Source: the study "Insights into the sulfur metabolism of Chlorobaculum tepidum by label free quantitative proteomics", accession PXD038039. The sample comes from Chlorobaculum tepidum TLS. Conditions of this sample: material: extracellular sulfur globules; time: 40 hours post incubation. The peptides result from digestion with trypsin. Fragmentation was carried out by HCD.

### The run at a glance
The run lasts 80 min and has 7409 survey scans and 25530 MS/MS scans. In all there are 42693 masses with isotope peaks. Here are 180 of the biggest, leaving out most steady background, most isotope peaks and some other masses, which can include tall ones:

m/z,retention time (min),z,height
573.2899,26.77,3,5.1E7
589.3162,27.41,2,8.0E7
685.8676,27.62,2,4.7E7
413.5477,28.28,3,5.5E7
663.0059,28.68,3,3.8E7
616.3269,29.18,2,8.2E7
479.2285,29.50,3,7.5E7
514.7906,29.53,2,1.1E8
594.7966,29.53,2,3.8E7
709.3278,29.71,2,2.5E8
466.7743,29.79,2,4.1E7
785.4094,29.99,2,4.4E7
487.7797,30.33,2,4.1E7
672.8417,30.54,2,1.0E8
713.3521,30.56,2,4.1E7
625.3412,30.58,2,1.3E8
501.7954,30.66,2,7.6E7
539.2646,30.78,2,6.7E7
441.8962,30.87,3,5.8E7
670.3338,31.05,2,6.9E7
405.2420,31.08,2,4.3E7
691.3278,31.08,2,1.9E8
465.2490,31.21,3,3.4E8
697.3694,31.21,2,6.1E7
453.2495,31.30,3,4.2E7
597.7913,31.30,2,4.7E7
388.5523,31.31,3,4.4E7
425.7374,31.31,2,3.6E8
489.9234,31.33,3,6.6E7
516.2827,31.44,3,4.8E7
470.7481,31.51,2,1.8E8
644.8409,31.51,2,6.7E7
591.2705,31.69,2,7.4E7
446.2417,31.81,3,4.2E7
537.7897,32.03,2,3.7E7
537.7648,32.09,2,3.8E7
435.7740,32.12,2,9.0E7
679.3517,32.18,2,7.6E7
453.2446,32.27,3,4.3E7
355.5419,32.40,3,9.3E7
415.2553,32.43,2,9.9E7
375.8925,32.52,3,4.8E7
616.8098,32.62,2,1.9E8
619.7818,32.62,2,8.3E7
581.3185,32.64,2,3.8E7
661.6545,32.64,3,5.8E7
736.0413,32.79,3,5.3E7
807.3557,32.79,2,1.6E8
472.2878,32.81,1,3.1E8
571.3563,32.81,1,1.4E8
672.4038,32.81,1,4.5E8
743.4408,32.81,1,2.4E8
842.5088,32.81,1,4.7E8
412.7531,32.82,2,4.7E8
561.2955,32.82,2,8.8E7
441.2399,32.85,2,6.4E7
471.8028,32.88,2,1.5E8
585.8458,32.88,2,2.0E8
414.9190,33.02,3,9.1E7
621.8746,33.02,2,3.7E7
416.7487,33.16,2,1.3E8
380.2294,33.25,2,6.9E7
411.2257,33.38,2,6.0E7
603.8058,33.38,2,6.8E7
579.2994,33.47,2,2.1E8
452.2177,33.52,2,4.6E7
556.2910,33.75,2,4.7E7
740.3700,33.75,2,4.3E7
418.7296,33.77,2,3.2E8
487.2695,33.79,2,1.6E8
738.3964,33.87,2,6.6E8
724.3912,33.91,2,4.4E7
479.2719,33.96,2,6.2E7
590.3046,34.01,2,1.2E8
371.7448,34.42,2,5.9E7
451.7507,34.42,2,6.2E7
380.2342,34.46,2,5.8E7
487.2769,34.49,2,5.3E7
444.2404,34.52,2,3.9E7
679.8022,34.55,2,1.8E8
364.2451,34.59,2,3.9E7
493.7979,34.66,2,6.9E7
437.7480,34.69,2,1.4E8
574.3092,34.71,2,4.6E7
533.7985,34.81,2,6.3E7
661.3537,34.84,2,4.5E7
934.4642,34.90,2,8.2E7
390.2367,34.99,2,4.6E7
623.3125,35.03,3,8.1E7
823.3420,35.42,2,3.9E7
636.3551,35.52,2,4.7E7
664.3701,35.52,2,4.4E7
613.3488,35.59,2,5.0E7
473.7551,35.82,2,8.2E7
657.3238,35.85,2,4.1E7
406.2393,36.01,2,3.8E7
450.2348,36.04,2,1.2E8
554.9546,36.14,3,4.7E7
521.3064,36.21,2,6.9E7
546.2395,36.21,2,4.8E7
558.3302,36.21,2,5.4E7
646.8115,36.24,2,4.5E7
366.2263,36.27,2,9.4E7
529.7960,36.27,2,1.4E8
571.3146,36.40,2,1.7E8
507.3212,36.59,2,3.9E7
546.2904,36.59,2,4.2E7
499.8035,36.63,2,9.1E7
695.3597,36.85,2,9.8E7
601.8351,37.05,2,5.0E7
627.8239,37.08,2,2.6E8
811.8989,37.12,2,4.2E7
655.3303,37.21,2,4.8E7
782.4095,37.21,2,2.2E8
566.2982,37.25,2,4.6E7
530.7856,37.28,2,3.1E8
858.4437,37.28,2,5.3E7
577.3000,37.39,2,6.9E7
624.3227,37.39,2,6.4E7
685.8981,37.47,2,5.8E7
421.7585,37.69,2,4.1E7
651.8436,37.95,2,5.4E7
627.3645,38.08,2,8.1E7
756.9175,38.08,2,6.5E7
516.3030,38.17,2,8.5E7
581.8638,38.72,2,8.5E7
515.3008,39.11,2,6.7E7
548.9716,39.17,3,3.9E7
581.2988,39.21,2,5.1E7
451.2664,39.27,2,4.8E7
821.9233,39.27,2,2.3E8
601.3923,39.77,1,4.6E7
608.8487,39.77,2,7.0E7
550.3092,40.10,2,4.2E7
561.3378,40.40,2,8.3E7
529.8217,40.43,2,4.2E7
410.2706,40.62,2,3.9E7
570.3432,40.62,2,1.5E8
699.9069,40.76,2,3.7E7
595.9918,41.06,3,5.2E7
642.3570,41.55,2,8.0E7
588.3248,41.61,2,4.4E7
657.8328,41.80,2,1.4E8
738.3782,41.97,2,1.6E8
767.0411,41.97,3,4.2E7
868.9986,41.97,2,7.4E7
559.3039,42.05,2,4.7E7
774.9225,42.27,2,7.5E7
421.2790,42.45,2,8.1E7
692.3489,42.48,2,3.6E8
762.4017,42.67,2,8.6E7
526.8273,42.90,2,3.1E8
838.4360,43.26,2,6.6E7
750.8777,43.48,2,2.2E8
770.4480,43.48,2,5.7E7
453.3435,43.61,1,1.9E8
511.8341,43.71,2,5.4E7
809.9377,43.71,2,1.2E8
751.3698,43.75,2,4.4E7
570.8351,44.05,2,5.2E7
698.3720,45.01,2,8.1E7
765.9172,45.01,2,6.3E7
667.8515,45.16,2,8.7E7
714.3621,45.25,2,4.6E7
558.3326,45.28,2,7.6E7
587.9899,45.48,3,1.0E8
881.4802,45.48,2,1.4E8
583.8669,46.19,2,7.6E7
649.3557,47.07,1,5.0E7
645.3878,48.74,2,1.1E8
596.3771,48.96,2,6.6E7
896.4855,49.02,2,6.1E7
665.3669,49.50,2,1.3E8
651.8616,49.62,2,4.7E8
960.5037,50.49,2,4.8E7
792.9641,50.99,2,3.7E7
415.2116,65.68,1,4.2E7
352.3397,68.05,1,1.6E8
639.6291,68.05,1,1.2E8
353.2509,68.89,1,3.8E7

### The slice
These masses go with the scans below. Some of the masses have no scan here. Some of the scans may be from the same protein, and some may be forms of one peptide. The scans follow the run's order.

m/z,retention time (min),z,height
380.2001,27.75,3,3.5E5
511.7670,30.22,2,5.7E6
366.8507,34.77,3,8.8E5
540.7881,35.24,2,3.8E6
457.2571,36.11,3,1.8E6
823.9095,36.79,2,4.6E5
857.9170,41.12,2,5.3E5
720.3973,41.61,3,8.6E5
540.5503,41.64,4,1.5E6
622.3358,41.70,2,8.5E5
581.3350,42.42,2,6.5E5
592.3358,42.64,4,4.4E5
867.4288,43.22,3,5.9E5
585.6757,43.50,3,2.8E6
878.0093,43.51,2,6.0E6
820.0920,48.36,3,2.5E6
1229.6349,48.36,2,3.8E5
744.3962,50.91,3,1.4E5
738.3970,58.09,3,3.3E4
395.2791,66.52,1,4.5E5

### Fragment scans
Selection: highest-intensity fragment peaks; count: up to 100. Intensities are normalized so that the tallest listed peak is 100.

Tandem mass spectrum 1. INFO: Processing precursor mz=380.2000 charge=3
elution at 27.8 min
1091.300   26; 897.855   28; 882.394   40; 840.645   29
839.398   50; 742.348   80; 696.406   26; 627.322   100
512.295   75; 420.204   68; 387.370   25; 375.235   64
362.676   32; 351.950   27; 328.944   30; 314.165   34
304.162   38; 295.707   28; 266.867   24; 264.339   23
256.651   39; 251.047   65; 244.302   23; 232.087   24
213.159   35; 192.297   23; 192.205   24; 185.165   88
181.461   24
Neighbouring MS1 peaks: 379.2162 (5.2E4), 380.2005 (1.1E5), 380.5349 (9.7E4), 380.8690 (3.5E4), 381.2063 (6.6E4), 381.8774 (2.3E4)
Putative peptide: IVSPDDHSLR
Match confidence: 99%
Source protein: YfhO family protein (CT2205, Q8KAF7)
Peak annotations:
185.165	a2
213.159	b2
256.651	y4(2+)
314.165	y5(2+)
362.676	y6-18(2+)
375.235	y3
420.204	y7(2+)
512.295	y4
627.322	y5
742.348	y6
839.398	y7

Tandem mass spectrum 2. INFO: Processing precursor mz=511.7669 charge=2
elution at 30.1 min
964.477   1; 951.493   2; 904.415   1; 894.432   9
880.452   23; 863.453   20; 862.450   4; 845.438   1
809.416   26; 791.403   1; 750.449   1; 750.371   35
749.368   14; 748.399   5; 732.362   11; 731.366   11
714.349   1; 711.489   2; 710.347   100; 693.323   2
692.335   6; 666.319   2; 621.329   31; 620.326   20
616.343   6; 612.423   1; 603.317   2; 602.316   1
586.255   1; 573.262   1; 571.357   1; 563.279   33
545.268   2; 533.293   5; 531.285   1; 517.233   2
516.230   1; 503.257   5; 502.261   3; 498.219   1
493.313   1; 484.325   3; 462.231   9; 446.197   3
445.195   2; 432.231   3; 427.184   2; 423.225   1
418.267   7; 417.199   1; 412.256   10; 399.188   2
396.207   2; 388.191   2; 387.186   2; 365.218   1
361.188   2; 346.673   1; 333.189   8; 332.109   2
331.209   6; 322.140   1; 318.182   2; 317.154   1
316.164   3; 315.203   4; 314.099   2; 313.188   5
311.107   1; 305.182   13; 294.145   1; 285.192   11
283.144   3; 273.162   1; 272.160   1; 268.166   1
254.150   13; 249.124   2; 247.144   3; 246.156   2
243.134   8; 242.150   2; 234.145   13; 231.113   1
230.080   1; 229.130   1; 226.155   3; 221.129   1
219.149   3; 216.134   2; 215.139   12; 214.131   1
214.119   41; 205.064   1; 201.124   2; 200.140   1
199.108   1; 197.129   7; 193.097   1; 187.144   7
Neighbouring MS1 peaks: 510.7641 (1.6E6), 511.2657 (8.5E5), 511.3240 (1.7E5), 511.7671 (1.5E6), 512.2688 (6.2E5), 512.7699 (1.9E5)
Putative peptide: AAAVFTESAR
Match confidence: 99%
Source protein: Sulfide dehydrogenase, flavoprotein subunit, putative (CT1025, Q8KDM1)
Peak annotations:
214.119	b3
219.149	VF-28 internal
221.129	FT-28 internal
229.130	y2-17
231.113	FT-18 internal
242.150	AAV internal
246.156	y2
247.144	VF internal
249.124	FT internal
285.192	a4
313.188	b4
316.164	y3-17
318.182	AVF internal
333.189	y3
346.673	y6-18(2+)
396.207	y7-18(2+)
462.231	y4
503.257	parent-17(2+)
545.268	y5-18
563.279	y5
692.335	y6-18
693.323	y6-17
710.347	y6
791.403	y7-18
809.416	y7
862.450	y8-18
880.452	y8
951.493	y9

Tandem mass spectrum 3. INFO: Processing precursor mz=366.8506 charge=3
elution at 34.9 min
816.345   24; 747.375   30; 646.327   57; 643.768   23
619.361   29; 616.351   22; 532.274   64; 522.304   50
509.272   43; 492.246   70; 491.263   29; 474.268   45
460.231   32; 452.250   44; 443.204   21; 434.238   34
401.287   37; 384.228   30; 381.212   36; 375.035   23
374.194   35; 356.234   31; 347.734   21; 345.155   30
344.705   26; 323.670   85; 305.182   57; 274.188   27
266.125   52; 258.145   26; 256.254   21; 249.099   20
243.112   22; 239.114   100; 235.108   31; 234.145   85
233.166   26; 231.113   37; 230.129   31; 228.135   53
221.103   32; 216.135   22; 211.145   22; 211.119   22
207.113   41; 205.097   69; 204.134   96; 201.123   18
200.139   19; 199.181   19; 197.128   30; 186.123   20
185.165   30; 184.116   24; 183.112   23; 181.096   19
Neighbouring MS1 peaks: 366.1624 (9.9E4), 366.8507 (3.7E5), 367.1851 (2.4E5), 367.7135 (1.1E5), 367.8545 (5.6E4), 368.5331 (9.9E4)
Putative peptide: FGFTHQFSK
Match confidence: 99%
Source protein: Toluene transport protein, putative (CT2230, Q8KAD3)
Peak annotations:
205.097	b2
216.135	y2-18
234.145	y2
323.670	y5(2+)
374.194	y6(2+)
381.212	y3
443.204	GFTH internal
491.263	y4-18
492.246	y4-17
509.272	y4
646.327	y5
747.375	y6

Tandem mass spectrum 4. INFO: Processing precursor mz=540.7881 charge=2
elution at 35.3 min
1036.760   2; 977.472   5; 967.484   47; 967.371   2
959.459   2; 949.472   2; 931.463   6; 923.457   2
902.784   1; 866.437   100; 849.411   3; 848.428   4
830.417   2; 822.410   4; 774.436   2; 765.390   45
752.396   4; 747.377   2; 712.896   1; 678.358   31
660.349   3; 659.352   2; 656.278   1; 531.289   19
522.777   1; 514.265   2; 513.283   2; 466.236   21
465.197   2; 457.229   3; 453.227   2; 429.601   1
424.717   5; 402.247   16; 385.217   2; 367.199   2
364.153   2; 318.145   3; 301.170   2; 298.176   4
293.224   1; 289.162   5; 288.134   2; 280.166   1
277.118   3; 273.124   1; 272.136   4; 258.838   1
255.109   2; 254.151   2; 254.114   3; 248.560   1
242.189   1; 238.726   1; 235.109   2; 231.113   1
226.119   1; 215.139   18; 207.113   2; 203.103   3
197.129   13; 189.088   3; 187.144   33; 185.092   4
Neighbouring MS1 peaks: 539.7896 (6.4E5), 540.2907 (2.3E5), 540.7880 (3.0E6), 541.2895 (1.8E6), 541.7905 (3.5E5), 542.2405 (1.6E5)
Putative peptide: ITTSFELNR
Match confidence: 99%
Source protein: Sulfide dehydrogenase, flavoprotein subunit, putative (CT1025, Q8KDM1)
Peak annotations:
185.092	TT-18 internal
187.144	a2
189.088	TS internal
197.129	b2-18
203.103	TT internal
207.113	SF-28 internal
215.139	b2
235.109	SF internal
272.136	y2-17
277.118	FE internal
289.162	y2
298.176	b3-18
364.153	SFE internal
385.217	y3-17
402.247	y3
424.717	y7-18(2+)
465.197	TSFE internal
513.283	y4-18
514.265	y4-17
531.289	y4
660.349	y5-18
678.358	y5
747.377	y6-18
765.390	y6
848.428	y7-18
849.411	y7-17
866.437	y7
949.472	y8-18
967.484	y8

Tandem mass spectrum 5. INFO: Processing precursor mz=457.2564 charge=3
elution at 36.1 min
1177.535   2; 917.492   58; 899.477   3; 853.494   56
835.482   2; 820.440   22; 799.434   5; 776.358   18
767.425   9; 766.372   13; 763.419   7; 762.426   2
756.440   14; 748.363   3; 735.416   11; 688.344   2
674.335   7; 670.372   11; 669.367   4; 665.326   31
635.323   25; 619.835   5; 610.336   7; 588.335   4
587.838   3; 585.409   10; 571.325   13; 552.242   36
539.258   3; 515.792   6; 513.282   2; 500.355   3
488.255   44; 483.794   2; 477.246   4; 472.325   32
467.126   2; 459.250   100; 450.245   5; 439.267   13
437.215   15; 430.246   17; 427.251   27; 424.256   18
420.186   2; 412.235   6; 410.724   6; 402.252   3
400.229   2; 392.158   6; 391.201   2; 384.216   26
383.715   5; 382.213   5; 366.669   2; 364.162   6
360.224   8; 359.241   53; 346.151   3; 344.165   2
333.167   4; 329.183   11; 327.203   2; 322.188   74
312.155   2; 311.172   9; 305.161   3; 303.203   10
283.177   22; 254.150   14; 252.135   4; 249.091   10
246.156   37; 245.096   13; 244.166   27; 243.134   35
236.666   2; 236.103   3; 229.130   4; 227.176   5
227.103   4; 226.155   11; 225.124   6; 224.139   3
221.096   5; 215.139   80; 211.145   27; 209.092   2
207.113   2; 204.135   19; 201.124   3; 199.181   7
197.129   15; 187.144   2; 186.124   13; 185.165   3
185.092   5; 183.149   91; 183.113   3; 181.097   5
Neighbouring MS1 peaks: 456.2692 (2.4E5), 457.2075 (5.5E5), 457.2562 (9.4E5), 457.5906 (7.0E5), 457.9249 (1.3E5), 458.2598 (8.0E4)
Putative peptide: IEPLPGKFPM[+15.9949]PK
Match confidence: 99%
Source protein: Sulfide dehydrogenase, flavoprotein subunit, putative (CT1025, Q8KDM1)
Peak annotations:
215.139	a2
225.124	b2-18
226.155	y2-18
243.134	b2
244.166	y2
283.177	PGK internal
327.203	y3-64
382.213	y6(2+)
391.201	y3
410.724	y7(2+)
424.256	y4-64
427.251	y8-64(2+)
430.246	PGKF internal
459.250	y8(2+)
483.794	y9-64(2+)
488.255	y4
515.792	y9(2+)
571.325	y5-64
619.835	y11-18(2+)
635.323	y5
674.335	PGKFPM[+15.9949] internal
756.440	y7-64
763.419	y6
820.440	y7
853.494	y8-64
917.492	y8

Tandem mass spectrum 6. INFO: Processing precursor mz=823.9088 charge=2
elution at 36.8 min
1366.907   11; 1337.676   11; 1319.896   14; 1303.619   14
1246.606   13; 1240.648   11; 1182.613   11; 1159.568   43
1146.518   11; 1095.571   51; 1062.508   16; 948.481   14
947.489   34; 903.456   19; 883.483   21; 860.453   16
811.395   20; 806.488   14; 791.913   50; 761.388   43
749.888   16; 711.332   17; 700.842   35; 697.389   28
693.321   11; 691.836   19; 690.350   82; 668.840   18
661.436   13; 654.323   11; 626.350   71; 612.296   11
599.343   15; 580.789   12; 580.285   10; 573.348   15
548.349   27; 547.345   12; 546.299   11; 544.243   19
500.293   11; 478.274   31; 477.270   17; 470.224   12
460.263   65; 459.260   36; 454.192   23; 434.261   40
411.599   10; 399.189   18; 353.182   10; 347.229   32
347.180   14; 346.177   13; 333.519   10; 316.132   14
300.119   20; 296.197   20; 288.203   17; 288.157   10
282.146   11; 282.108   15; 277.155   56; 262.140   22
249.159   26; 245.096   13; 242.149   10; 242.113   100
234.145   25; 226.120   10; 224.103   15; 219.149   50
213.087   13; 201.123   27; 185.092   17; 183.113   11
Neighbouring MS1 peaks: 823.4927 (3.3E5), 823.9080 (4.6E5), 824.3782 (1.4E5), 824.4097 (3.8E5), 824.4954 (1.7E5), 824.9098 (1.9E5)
Putative peptide: FVPGSPDSVAPM[+15.9949]ALDK
Match confidence: 99%
Source protein: YfhO family protein (CT2205, Q8KAF7)
Peak annotations:
219.149	a2
224.103	PGS-18 internal
242.113	PGS internal
262.140	y2
282.108	SPD-18 internal
300.119	SPD internal
316.132	APM[+15.9949] internal
399.189	PDSV internal
454.192	PGSPD internal
470.224	PDSVA internal
544.243	PM[+15.9949]ALD internal
580.285	y11(2+)
580.789	y11(2+) M+1
626.350	y6-64
668.840	y14-64(2+)
690.350	y6
691.836	y14-18(2+)
697.389	y7-64
700.842	y14(2+)
761.388	y7
791.913	parent-64(2+)
860.453	y8
883.483	y9-64
947.489	y9
1062.508	y10
1095.571	y11-64
1159.568	y11
1246.606	y12
1303.619	y13

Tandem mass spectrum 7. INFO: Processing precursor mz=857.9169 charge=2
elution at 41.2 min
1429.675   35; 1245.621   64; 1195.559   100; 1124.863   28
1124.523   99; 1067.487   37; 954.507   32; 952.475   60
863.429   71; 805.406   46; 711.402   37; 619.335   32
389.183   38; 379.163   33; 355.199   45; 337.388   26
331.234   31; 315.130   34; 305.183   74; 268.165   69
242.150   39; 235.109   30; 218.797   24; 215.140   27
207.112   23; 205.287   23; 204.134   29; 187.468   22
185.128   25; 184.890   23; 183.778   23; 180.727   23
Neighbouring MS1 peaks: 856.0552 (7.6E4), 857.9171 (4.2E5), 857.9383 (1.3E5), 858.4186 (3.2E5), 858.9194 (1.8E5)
Putative peptide: ATLSFAGDFGEQSVTGK
Match confidence: 99%
Source protein: Toluene transport protein, putative (CT2230, Q8KAD3)
Peak annotations:
204.134	y2
207.112	SF-28 internal
215.140	TL internal
235.109	SF internal
268.165	b3-18
305.183	y3
315.130	GEQ internal
355.199	b4-18
805.406	y8
952.475	y9
1124.523	y11
1195.559	y12

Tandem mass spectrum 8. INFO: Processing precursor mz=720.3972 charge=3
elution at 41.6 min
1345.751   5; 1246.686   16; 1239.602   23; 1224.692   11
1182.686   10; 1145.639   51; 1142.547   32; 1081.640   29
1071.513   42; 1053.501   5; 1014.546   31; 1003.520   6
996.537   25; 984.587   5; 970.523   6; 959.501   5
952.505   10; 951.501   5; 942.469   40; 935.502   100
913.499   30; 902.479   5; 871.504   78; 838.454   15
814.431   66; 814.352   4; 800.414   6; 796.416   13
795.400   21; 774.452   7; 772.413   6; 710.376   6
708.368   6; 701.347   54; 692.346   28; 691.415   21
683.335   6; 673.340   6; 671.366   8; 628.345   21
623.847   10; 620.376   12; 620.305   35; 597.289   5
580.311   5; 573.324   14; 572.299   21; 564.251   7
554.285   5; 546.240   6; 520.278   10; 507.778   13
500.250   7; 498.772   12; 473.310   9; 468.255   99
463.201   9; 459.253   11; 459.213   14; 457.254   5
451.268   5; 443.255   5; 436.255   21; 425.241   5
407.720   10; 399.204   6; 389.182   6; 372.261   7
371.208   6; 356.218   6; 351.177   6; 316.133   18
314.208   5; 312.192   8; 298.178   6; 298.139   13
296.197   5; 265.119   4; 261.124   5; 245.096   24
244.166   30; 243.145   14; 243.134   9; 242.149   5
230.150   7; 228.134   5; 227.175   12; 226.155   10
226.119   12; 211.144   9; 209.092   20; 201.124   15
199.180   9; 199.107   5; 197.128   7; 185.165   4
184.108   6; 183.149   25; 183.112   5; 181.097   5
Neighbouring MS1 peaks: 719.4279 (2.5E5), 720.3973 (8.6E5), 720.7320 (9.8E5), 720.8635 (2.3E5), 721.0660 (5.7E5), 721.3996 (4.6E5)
Putative peptide: NKSEIELVTPLPM[+15.9949]AFTKPK
Match confidence: 99%
Source protein: Sulfide dehydrogenase, flavoprotein subunit, putative (CT1025, Q8KDM1)
Peak annotations:
181.097	TP-18 internal
183.149	PL-28 internal
199.107	TP internal
211.144	PL internal
226.119	b2-17
226.155	y2-18
230.150	TK internal
243.134	EI internal
243.145	b2
244.166	y2
245.096	PM[+15.9949] internal
296.197	LVT-18 internal
312.192	TPL internal
314.208	LVT internal
316.133	PM[+15.9949]A internal
351.177	b6(2+)
356.218	IEL internal
372.261	y3
399.204	b7-17(2+)
407.720	b7(2+)
436.255	y8-64(2+)
457.254	b8(2+)
459.253	y8-18(2+)
463.201	PM[+15.9949]AF internal
468.255	y8(2+)
473.310	y4
498.772	b9-18(2+)
507.778	b9(2+)
564.251	PM[+15.9949]AFT internal
572.299	b5
573.324	y10(2+)
620.376	y5
623.847	y11(2+)
673.340	PLPM[+15.9949]AF internal
683.335	b6-18
691.415	y6
692.346	PM[+15.9949]AFTK internal
701.347	b6
774.452	y7-64
796.416	b7-18
814.431	b7
838.454	y7
871.504	y8-64
913.499	b8
935.502	y8
984.587	y9-64
996.537	b9-18
1014.546	b9
1081.640	y10-64
1145.639	y10
1182.686	y11-64
1224.692	b11
1246.686	y11
1345.751	y12
Probable co-eluting peptide: LSPAEFSQELYR, charge 2, m/z 720.36; its peaks: b2 201.124, b3 298.178, y3 451.268, y4 580.311, y5 708.368, y6 795.400, y7 942.469, y8 1071.513, y9 1142.547, y10 1239.602

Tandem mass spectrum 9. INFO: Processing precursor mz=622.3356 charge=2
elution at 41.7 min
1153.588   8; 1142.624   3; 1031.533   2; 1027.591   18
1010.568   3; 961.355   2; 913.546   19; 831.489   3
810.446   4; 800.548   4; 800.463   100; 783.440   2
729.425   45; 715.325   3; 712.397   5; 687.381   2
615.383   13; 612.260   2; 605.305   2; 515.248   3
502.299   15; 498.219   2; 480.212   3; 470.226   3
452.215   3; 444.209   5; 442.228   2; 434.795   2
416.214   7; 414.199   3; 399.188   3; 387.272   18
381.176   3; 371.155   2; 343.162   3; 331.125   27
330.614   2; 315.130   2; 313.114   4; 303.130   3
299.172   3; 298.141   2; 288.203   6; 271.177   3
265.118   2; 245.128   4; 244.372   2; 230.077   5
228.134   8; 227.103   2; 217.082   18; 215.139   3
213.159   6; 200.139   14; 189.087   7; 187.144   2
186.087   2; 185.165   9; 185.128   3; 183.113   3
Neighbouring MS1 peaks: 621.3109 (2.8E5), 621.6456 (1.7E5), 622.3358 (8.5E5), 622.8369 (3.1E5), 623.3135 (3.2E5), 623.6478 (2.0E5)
Putative peptide: TDNLANLDVLR
Match confidence: 99%
Source protein: YfhO family protein (CT2205, Q8KAF7)
Peak annotations:
185.128	LA internal
185.165	VL-28 internal
186.087	AN internal
189.087	a2
200.139	NL-28 internal
213.159	VL internal
217.082	b2
228.134	NL internal
230.077	DN internal
271.177	y2-17
288.203	y2
299.172	NLA internal
303.130	a3
313.114	b3-18
331.125	b3
343.162	DNL internal
387.272	y3
414.199	DNLA internal
416.214	a4
442.228	NLDV internal
444.209	b4
498.219	b5-17
502.299	y4
515.248	b5
612.260	b6-17
615.383	y5
712.397	y6-17
729.425	y6
783.440	y7-17
800.463	y7
913.546	y8
1010.568	y9-17
1027.591	y9
1142.624	y10

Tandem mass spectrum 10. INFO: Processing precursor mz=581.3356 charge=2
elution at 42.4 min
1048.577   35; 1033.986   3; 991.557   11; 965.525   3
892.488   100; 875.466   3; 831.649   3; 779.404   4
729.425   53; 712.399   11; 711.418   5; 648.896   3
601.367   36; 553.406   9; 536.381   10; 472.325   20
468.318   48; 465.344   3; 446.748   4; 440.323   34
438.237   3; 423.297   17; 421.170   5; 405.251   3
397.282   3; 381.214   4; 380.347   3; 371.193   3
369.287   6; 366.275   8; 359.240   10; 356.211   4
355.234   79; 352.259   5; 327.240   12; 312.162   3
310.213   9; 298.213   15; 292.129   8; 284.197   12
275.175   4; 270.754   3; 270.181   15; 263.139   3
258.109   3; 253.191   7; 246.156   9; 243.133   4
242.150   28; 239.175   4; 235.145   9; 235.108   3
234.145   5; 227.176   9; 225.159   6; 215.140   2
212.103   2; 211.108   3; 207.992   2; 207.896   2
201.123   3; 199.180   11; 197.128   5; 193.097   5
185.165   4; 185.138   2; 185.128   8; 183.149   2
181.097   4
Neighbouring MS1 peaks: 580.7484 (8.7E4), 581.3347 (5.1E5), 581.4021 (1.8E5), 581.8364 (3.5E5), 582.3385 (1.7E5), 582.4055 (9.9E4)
Putative peptide: LGVYQELLAR
Match confidence: 99%
Source protein: YfhO family protein (CT2205, Q8KAF7)
Peak annotations:
185.128	LA internal
199.180	LL-28 internal
215.140	EL-28 internal
227.176	LL internal
235.145	VY-28 internal
243.133	EL internal
246.156	y2
258.109	QE internal
263.139	VY internal
270.181	b3
292.129	YQ internal
298.213	LLA internal
356.211	y6-18(2+)
359.240	y3
371.193	QEL internal
421.170	YQE internal
438.237	y7-17(2+)
446.748	y7(2+)
472.325	y4
601.367	y5
711.418	y6-18
712.399	y6-17
729.425	y6
875.466	y7-17
892.488	y7
991.557	y8
1048.577	y9

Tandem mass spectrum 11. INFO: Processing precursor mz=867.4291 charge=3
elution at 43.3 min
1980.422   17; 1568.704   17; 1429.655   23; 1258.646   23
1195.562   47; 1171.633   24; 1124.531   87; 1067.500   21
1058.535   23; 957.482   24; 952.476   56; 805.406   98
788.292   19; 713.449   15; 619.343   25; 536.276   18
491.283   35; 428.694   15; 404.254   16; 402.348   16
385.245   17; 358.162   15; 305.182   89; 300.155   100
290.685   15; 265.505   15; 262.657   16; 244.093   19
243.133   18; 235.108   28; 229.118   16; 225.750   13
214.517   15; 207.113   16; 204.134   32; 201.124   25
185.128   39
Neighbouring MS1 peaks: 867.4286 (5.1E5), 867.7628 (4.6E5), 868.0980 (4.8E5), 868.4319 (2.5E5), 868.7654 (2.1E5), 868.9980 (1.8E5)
Compared with scan 7, this peptide measures about 885.45 Da heavier. The peaks in common include scan 7's y2, y3, y8, y9, y11 and y12.
Putative peptide: LADLETDKATLSFAGDFGEQSVTGK
Match confidence: 99%
Source protein: Toluene transport protein, putative (CT2230, Q8KAD3)
Peak annotations:
185.128	b2
201.124	LS internal
204.134	y2
207.113	SF-28 internal
229.118	DL internal
235.108	SF internal
243.133	LE internal
244.093	AGD internal
300.155	b3
305.182	y3
358.162	DLE internal
404.254	y4
491.283	y5
619.343	y6
805.406	y8
952.476	y9
957.482	b9
1058.535	b10
1067.500	y10
1124.531	y11
1171.633	b11
1195.562	y12
1258.646	b12
1429.655	y14

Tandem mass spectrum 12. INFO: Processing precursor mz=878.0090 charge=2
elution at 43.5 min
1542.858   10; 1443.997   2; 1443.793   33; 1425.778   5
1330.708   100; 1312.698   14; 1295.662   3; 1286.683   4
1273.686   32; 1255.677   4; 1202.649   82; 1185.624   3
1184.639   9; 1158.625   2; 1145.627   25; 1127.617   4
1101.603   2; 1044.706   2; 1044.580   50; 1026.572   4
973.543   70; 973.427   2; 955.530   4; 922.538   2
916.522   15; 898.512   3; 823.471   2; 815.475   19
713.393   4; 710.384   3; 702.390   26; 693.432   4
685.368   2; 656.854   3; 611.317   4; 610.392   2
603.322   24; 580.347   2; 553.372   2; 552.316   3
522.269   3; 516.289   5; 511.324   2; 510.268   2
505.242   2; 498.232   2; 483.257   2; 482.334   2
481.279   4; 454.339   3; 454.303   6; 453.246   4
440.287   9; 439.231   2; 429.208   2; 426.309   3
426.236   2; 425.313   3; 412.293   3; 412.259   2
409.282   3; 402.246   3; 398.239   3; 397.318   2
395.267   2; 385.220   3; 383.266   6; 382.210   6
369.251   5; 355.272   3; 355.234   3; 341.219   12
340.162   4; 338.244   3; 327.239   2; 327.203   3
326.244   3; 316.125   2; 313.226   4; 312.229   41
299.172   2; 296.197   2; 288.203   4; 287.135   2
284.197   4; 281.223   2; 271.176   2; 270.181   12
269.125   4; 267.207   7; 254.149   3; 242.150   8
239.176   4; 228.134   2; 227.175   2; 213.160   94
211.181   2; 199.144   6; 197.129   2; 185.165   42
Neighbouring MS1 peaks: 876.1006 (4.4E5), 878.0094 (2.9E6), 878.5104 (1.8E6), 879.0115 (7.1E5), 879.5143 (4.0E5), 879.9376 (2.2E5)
Putative peptide: IVVLGAGTAGTIVSNNLR
Match confidence: 99%
Source protein: Sulfide dehydrogenase, flavoprotein subunit, putative (CT1025, Q8KDM1)
Peak annotations:
185.165	a2
199.144	VV internal
213.160	b2
228.134	NL internal
242.150	LGA internal
270.181	VLG internal
271.176	y2-17
287.135	GAGT internal
288.203	y2
299.172	LGAG internal
312.229	b3
316.125	SNN internal
341.219	VLGA internal
369.251	VVLG internal
385.220	y3-17
397.318	a4
402.246	y3
425.313	b4
429.208	SNNL internal
454.339	a5
482.334	b5
516.289	y4
553.372	b6
603.322	y5
610.392	b7
656.854	y14-18(2+)
685.368	y6-17
693.432	b8-18
702.390	y6
713.393	y15-18(2+)
815.475	y7
898.512	y8-18
916.522	y8
922.538	b11-18
955.530	y9-18
973.543	y9
1026.572	y10-18
1044.580	y10
1127.617	y11-18
1145.627	y11
1184.639	y12-18
1185.624	y12-17
1202.649	y12
1255.677	y13-18
1273.686	y13
1312.698	y14-18
1330.708	y14
1425.778	y15-18
1443.793	y15
1542.858	y16

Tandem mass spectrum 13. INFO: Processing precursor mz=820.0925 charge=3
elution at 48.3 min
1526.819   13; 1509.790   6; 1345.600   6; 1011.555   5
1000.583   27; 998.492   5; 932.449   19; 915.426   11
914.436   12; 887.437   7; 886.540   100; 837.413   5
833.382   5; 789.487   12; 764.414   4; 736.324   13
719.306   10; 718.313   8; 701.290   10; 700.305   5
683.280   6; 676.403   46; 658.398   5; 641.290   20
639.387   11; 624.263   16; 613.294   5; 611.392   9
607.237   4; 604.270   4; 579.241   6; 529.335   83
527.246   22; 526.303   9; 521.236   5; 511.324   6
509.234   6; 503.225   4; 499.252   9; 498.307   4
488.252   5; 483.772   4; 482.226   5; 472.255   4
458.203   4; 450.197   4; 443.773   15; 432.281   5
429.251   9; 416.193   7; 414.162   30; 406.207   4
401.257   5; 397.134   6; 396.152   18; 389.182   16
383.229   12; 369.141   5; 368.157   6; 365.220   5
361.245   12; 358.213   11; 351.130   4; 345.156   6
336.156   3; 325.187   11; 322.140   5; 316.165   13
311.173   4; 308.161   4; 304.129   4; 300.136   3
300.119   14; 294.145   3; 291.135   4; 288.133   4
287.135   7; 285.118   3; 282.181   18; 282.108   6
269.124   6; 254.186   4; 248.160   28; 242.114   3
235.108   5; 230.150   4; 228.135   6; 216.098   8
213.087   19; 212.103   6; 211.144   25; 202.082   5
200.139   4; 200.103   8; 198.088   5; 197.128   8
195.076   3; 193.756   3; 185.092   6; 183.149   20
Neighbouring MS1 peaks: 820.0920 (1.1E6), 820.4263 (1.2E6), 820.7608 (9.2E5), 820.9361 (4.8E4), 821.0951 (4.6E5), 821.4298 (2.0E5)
Putative peptide: AGASFSTNPVPDSNLNPLFPAITK
Match confidence: 99%
Source protein: Toluene transport protein, putative (CT2230, Q8KAD3)
Peak annotations:
183.149	PL-28 internal
185.092	PD-28 internal
197.128	PV internal
198.088	TN-18 internal
200.103	b3
200.139	NL-28 internal
202.082	SN internal
211.144	PL internal
212.103	NP internal
213.087	PD internal
216.098	TN internal
228.135	NL internal
230.150	y2-18
235.108	SF internal
248.160	y2
269.124	b4-18
282.108	PDS-18 internal
282.181	PAI internal
287.135	b4
300.119	PDS internal
304.129	SFS-18 internal
311.173	NPV internal
316.165	FPA internal
322.140	SFS internal
325.187	LNP internal
336.156	FST internal
358.213	PLF internal
361.245	y3
383.229	PAIT internal
414.162	PDSN internal
416.193	b5-18
429.251	LFPA internal
432.281	y4
443.773	y8(2+)
450.197	FSTN internal
472.255	NPLF internal
503.225	b6-18
511.324	y5-18
521.236	b6
526.303	PLFPA internal
527.246	PDSNL internal
529.335	y5
604.270	b7-18
639.387	PLFPAI internal
641.290	PDSNLN internal
658.398	y6-18
676.403	y6
718.313	b8-18
719.306	b8-17
736.324	b8
789.487	y7
833.382	b9
886.540	y8
914.436	b10-18
915.426	b10-17
932.449	b10
1000.583	y9
1345.600	b14
1509.790	y14-17
1526.819	y14

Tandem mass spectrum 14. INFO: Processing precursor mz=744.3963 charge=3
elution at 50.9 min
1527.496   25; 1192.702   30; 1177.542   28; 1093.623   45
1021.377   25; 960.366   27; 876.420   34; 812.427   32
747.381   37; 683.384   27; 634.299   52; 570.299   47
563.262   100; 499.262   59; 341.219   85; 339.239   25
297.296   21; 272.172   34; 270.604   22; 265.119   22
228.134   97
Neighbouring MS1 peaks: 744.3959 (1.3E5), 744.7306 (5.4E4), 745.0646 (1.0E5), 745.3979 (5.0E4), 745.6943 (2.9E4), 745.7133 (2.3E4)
Putative peptide: LNLISGEVPVAVYELAGSM[+15.9949]PR
Match confidence: 90%
Source protein: YfhO family protein (CT2205, Q8KAF7)
Peak annotations:
228.134	b2
272.172	y2
341.219	b3
499.262	y5-64
563.262	y5
570.299	y6-64
634.299	y6
683.384	y7-64
747.381	y7
812.427	y8-64
876.420	y8
1093.623	b11
1192.702	b12

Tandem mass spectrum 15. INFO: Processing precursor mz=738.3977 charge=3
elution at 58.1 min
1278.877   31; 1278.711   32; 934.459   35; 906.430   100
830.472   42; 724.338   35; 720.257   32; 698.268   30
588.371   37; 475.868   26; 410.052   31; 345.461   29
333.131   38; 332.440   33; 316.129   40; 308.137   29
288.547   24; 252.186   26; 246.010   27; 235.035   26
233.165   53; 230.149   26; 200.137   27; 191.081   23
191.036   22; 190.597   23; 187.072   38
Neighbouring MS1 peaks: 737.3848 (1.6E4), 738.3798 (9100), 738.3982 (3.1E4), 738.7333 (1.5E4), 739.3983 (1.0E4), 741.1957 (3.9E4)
Putative peptide: no confident match

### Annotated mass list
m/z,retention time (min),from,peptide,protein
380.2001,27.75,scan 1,IVSPDDHSLR,YfhO family protein (Q8KAF7)
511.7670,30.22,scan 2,AAAVFTESAR,"Sulfide dehydrogenase, flavoprotein subunit, putative (Q8KDM1)"
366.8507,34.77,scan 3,FGFTHQFSK,"Toluene transport protein, putative (Q8KAD3)"
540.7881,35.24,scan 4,ITTSFELNR,"Sulfide dehydrogenase, flavoprotein subunit, putative (Q8KDM1)"
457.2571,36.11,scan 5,IEPLPGKFPM[+15.9949]PK,"Sulfide dehydrogenase, flavoprotein subunit, putative (Q8KDM1)"
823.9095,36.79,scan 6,FVPGSPDSVAPM[+15.9949]ALDK,YfhO family protein (Q8KAF7)
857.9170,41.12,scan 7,ATLSFAGDFGEQSVTGK,"Toluene transport protein, putative (Q8KAD3)"
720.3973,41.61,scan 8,NKSEIELVTPLPM[+15.9949]AFTKPK,"Sulfide dehydrogenase, flavoprotein subunit, putative (Q8KDM1)"
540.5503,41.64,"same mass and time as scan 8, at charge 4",NKSEIELVTPLPM[+15.9949]AFTKPK,"Sulfide dehydrogenase, flavoprotein subunit, putative (Q8KDM1)"
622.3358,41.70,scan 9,TDNLANLDVLR,YfhO family protein (Q8KAF7)
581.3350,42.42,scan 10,LGVYQELLAR,YfhO family protein (Q8KAF7)
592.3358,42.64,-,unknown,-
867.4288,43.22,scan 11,LADLETDKATLSFAGDFGEQSVTGK,"Toluene transport protein, putative (Q8KAD3)"
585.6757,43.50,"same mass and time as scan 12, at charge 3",IVVLGAGTAGTIVSNNLR,"Sulfide dehydrogenase, flavoprotein subunit, putative (Q8KDM1)"
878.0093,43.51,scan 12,IVVLGAGTAGTIVSNNLR,"Sulfide dehydrogenase, flavoprotein subunit, putative (Q8KDM1)"
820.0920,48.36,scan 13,AGASFSTNPVPDSNLNPLFPAITK,"Toluene transport protein, putative (Q8KAD3)"
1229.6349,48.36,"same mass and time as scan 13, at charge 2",AGASFSTNPVPDSNLNPLFPAITK,"Toluene transport protein, putative (Q8KAD3)"
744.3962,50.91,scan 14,LNLISGEVPVAVYELAGSM[+15.9949]PR,YfhO family protein (Q8KAF7)
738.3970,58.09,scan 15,unknown,-
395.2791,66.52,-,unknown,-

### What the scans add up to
- Scans 1, 6, 9, 10 and 14: 5 peptides of YfhO family protein (CT2205, Q8KAF7). These scans cover residues 31-46, 500-509, 569-589 and 615-635 of its 793 residues.
- Scans 2, 4, 5, 8 and 12: 5 peptides of Sulfide dehydrogenase, flavoprotein subunit, putative (CT1025, Q8KDM1). These scans cover residues 5-22, 181-209, 215-223 and 349-360 of its 408 residues.
- Scans 3, 7, 11 and 13: 4 peptides of Toluene transport protein, putative (CT2230, Q8KAD3). These scans cover residues 253-261, 275-299 and 390-413 of its 465 residues.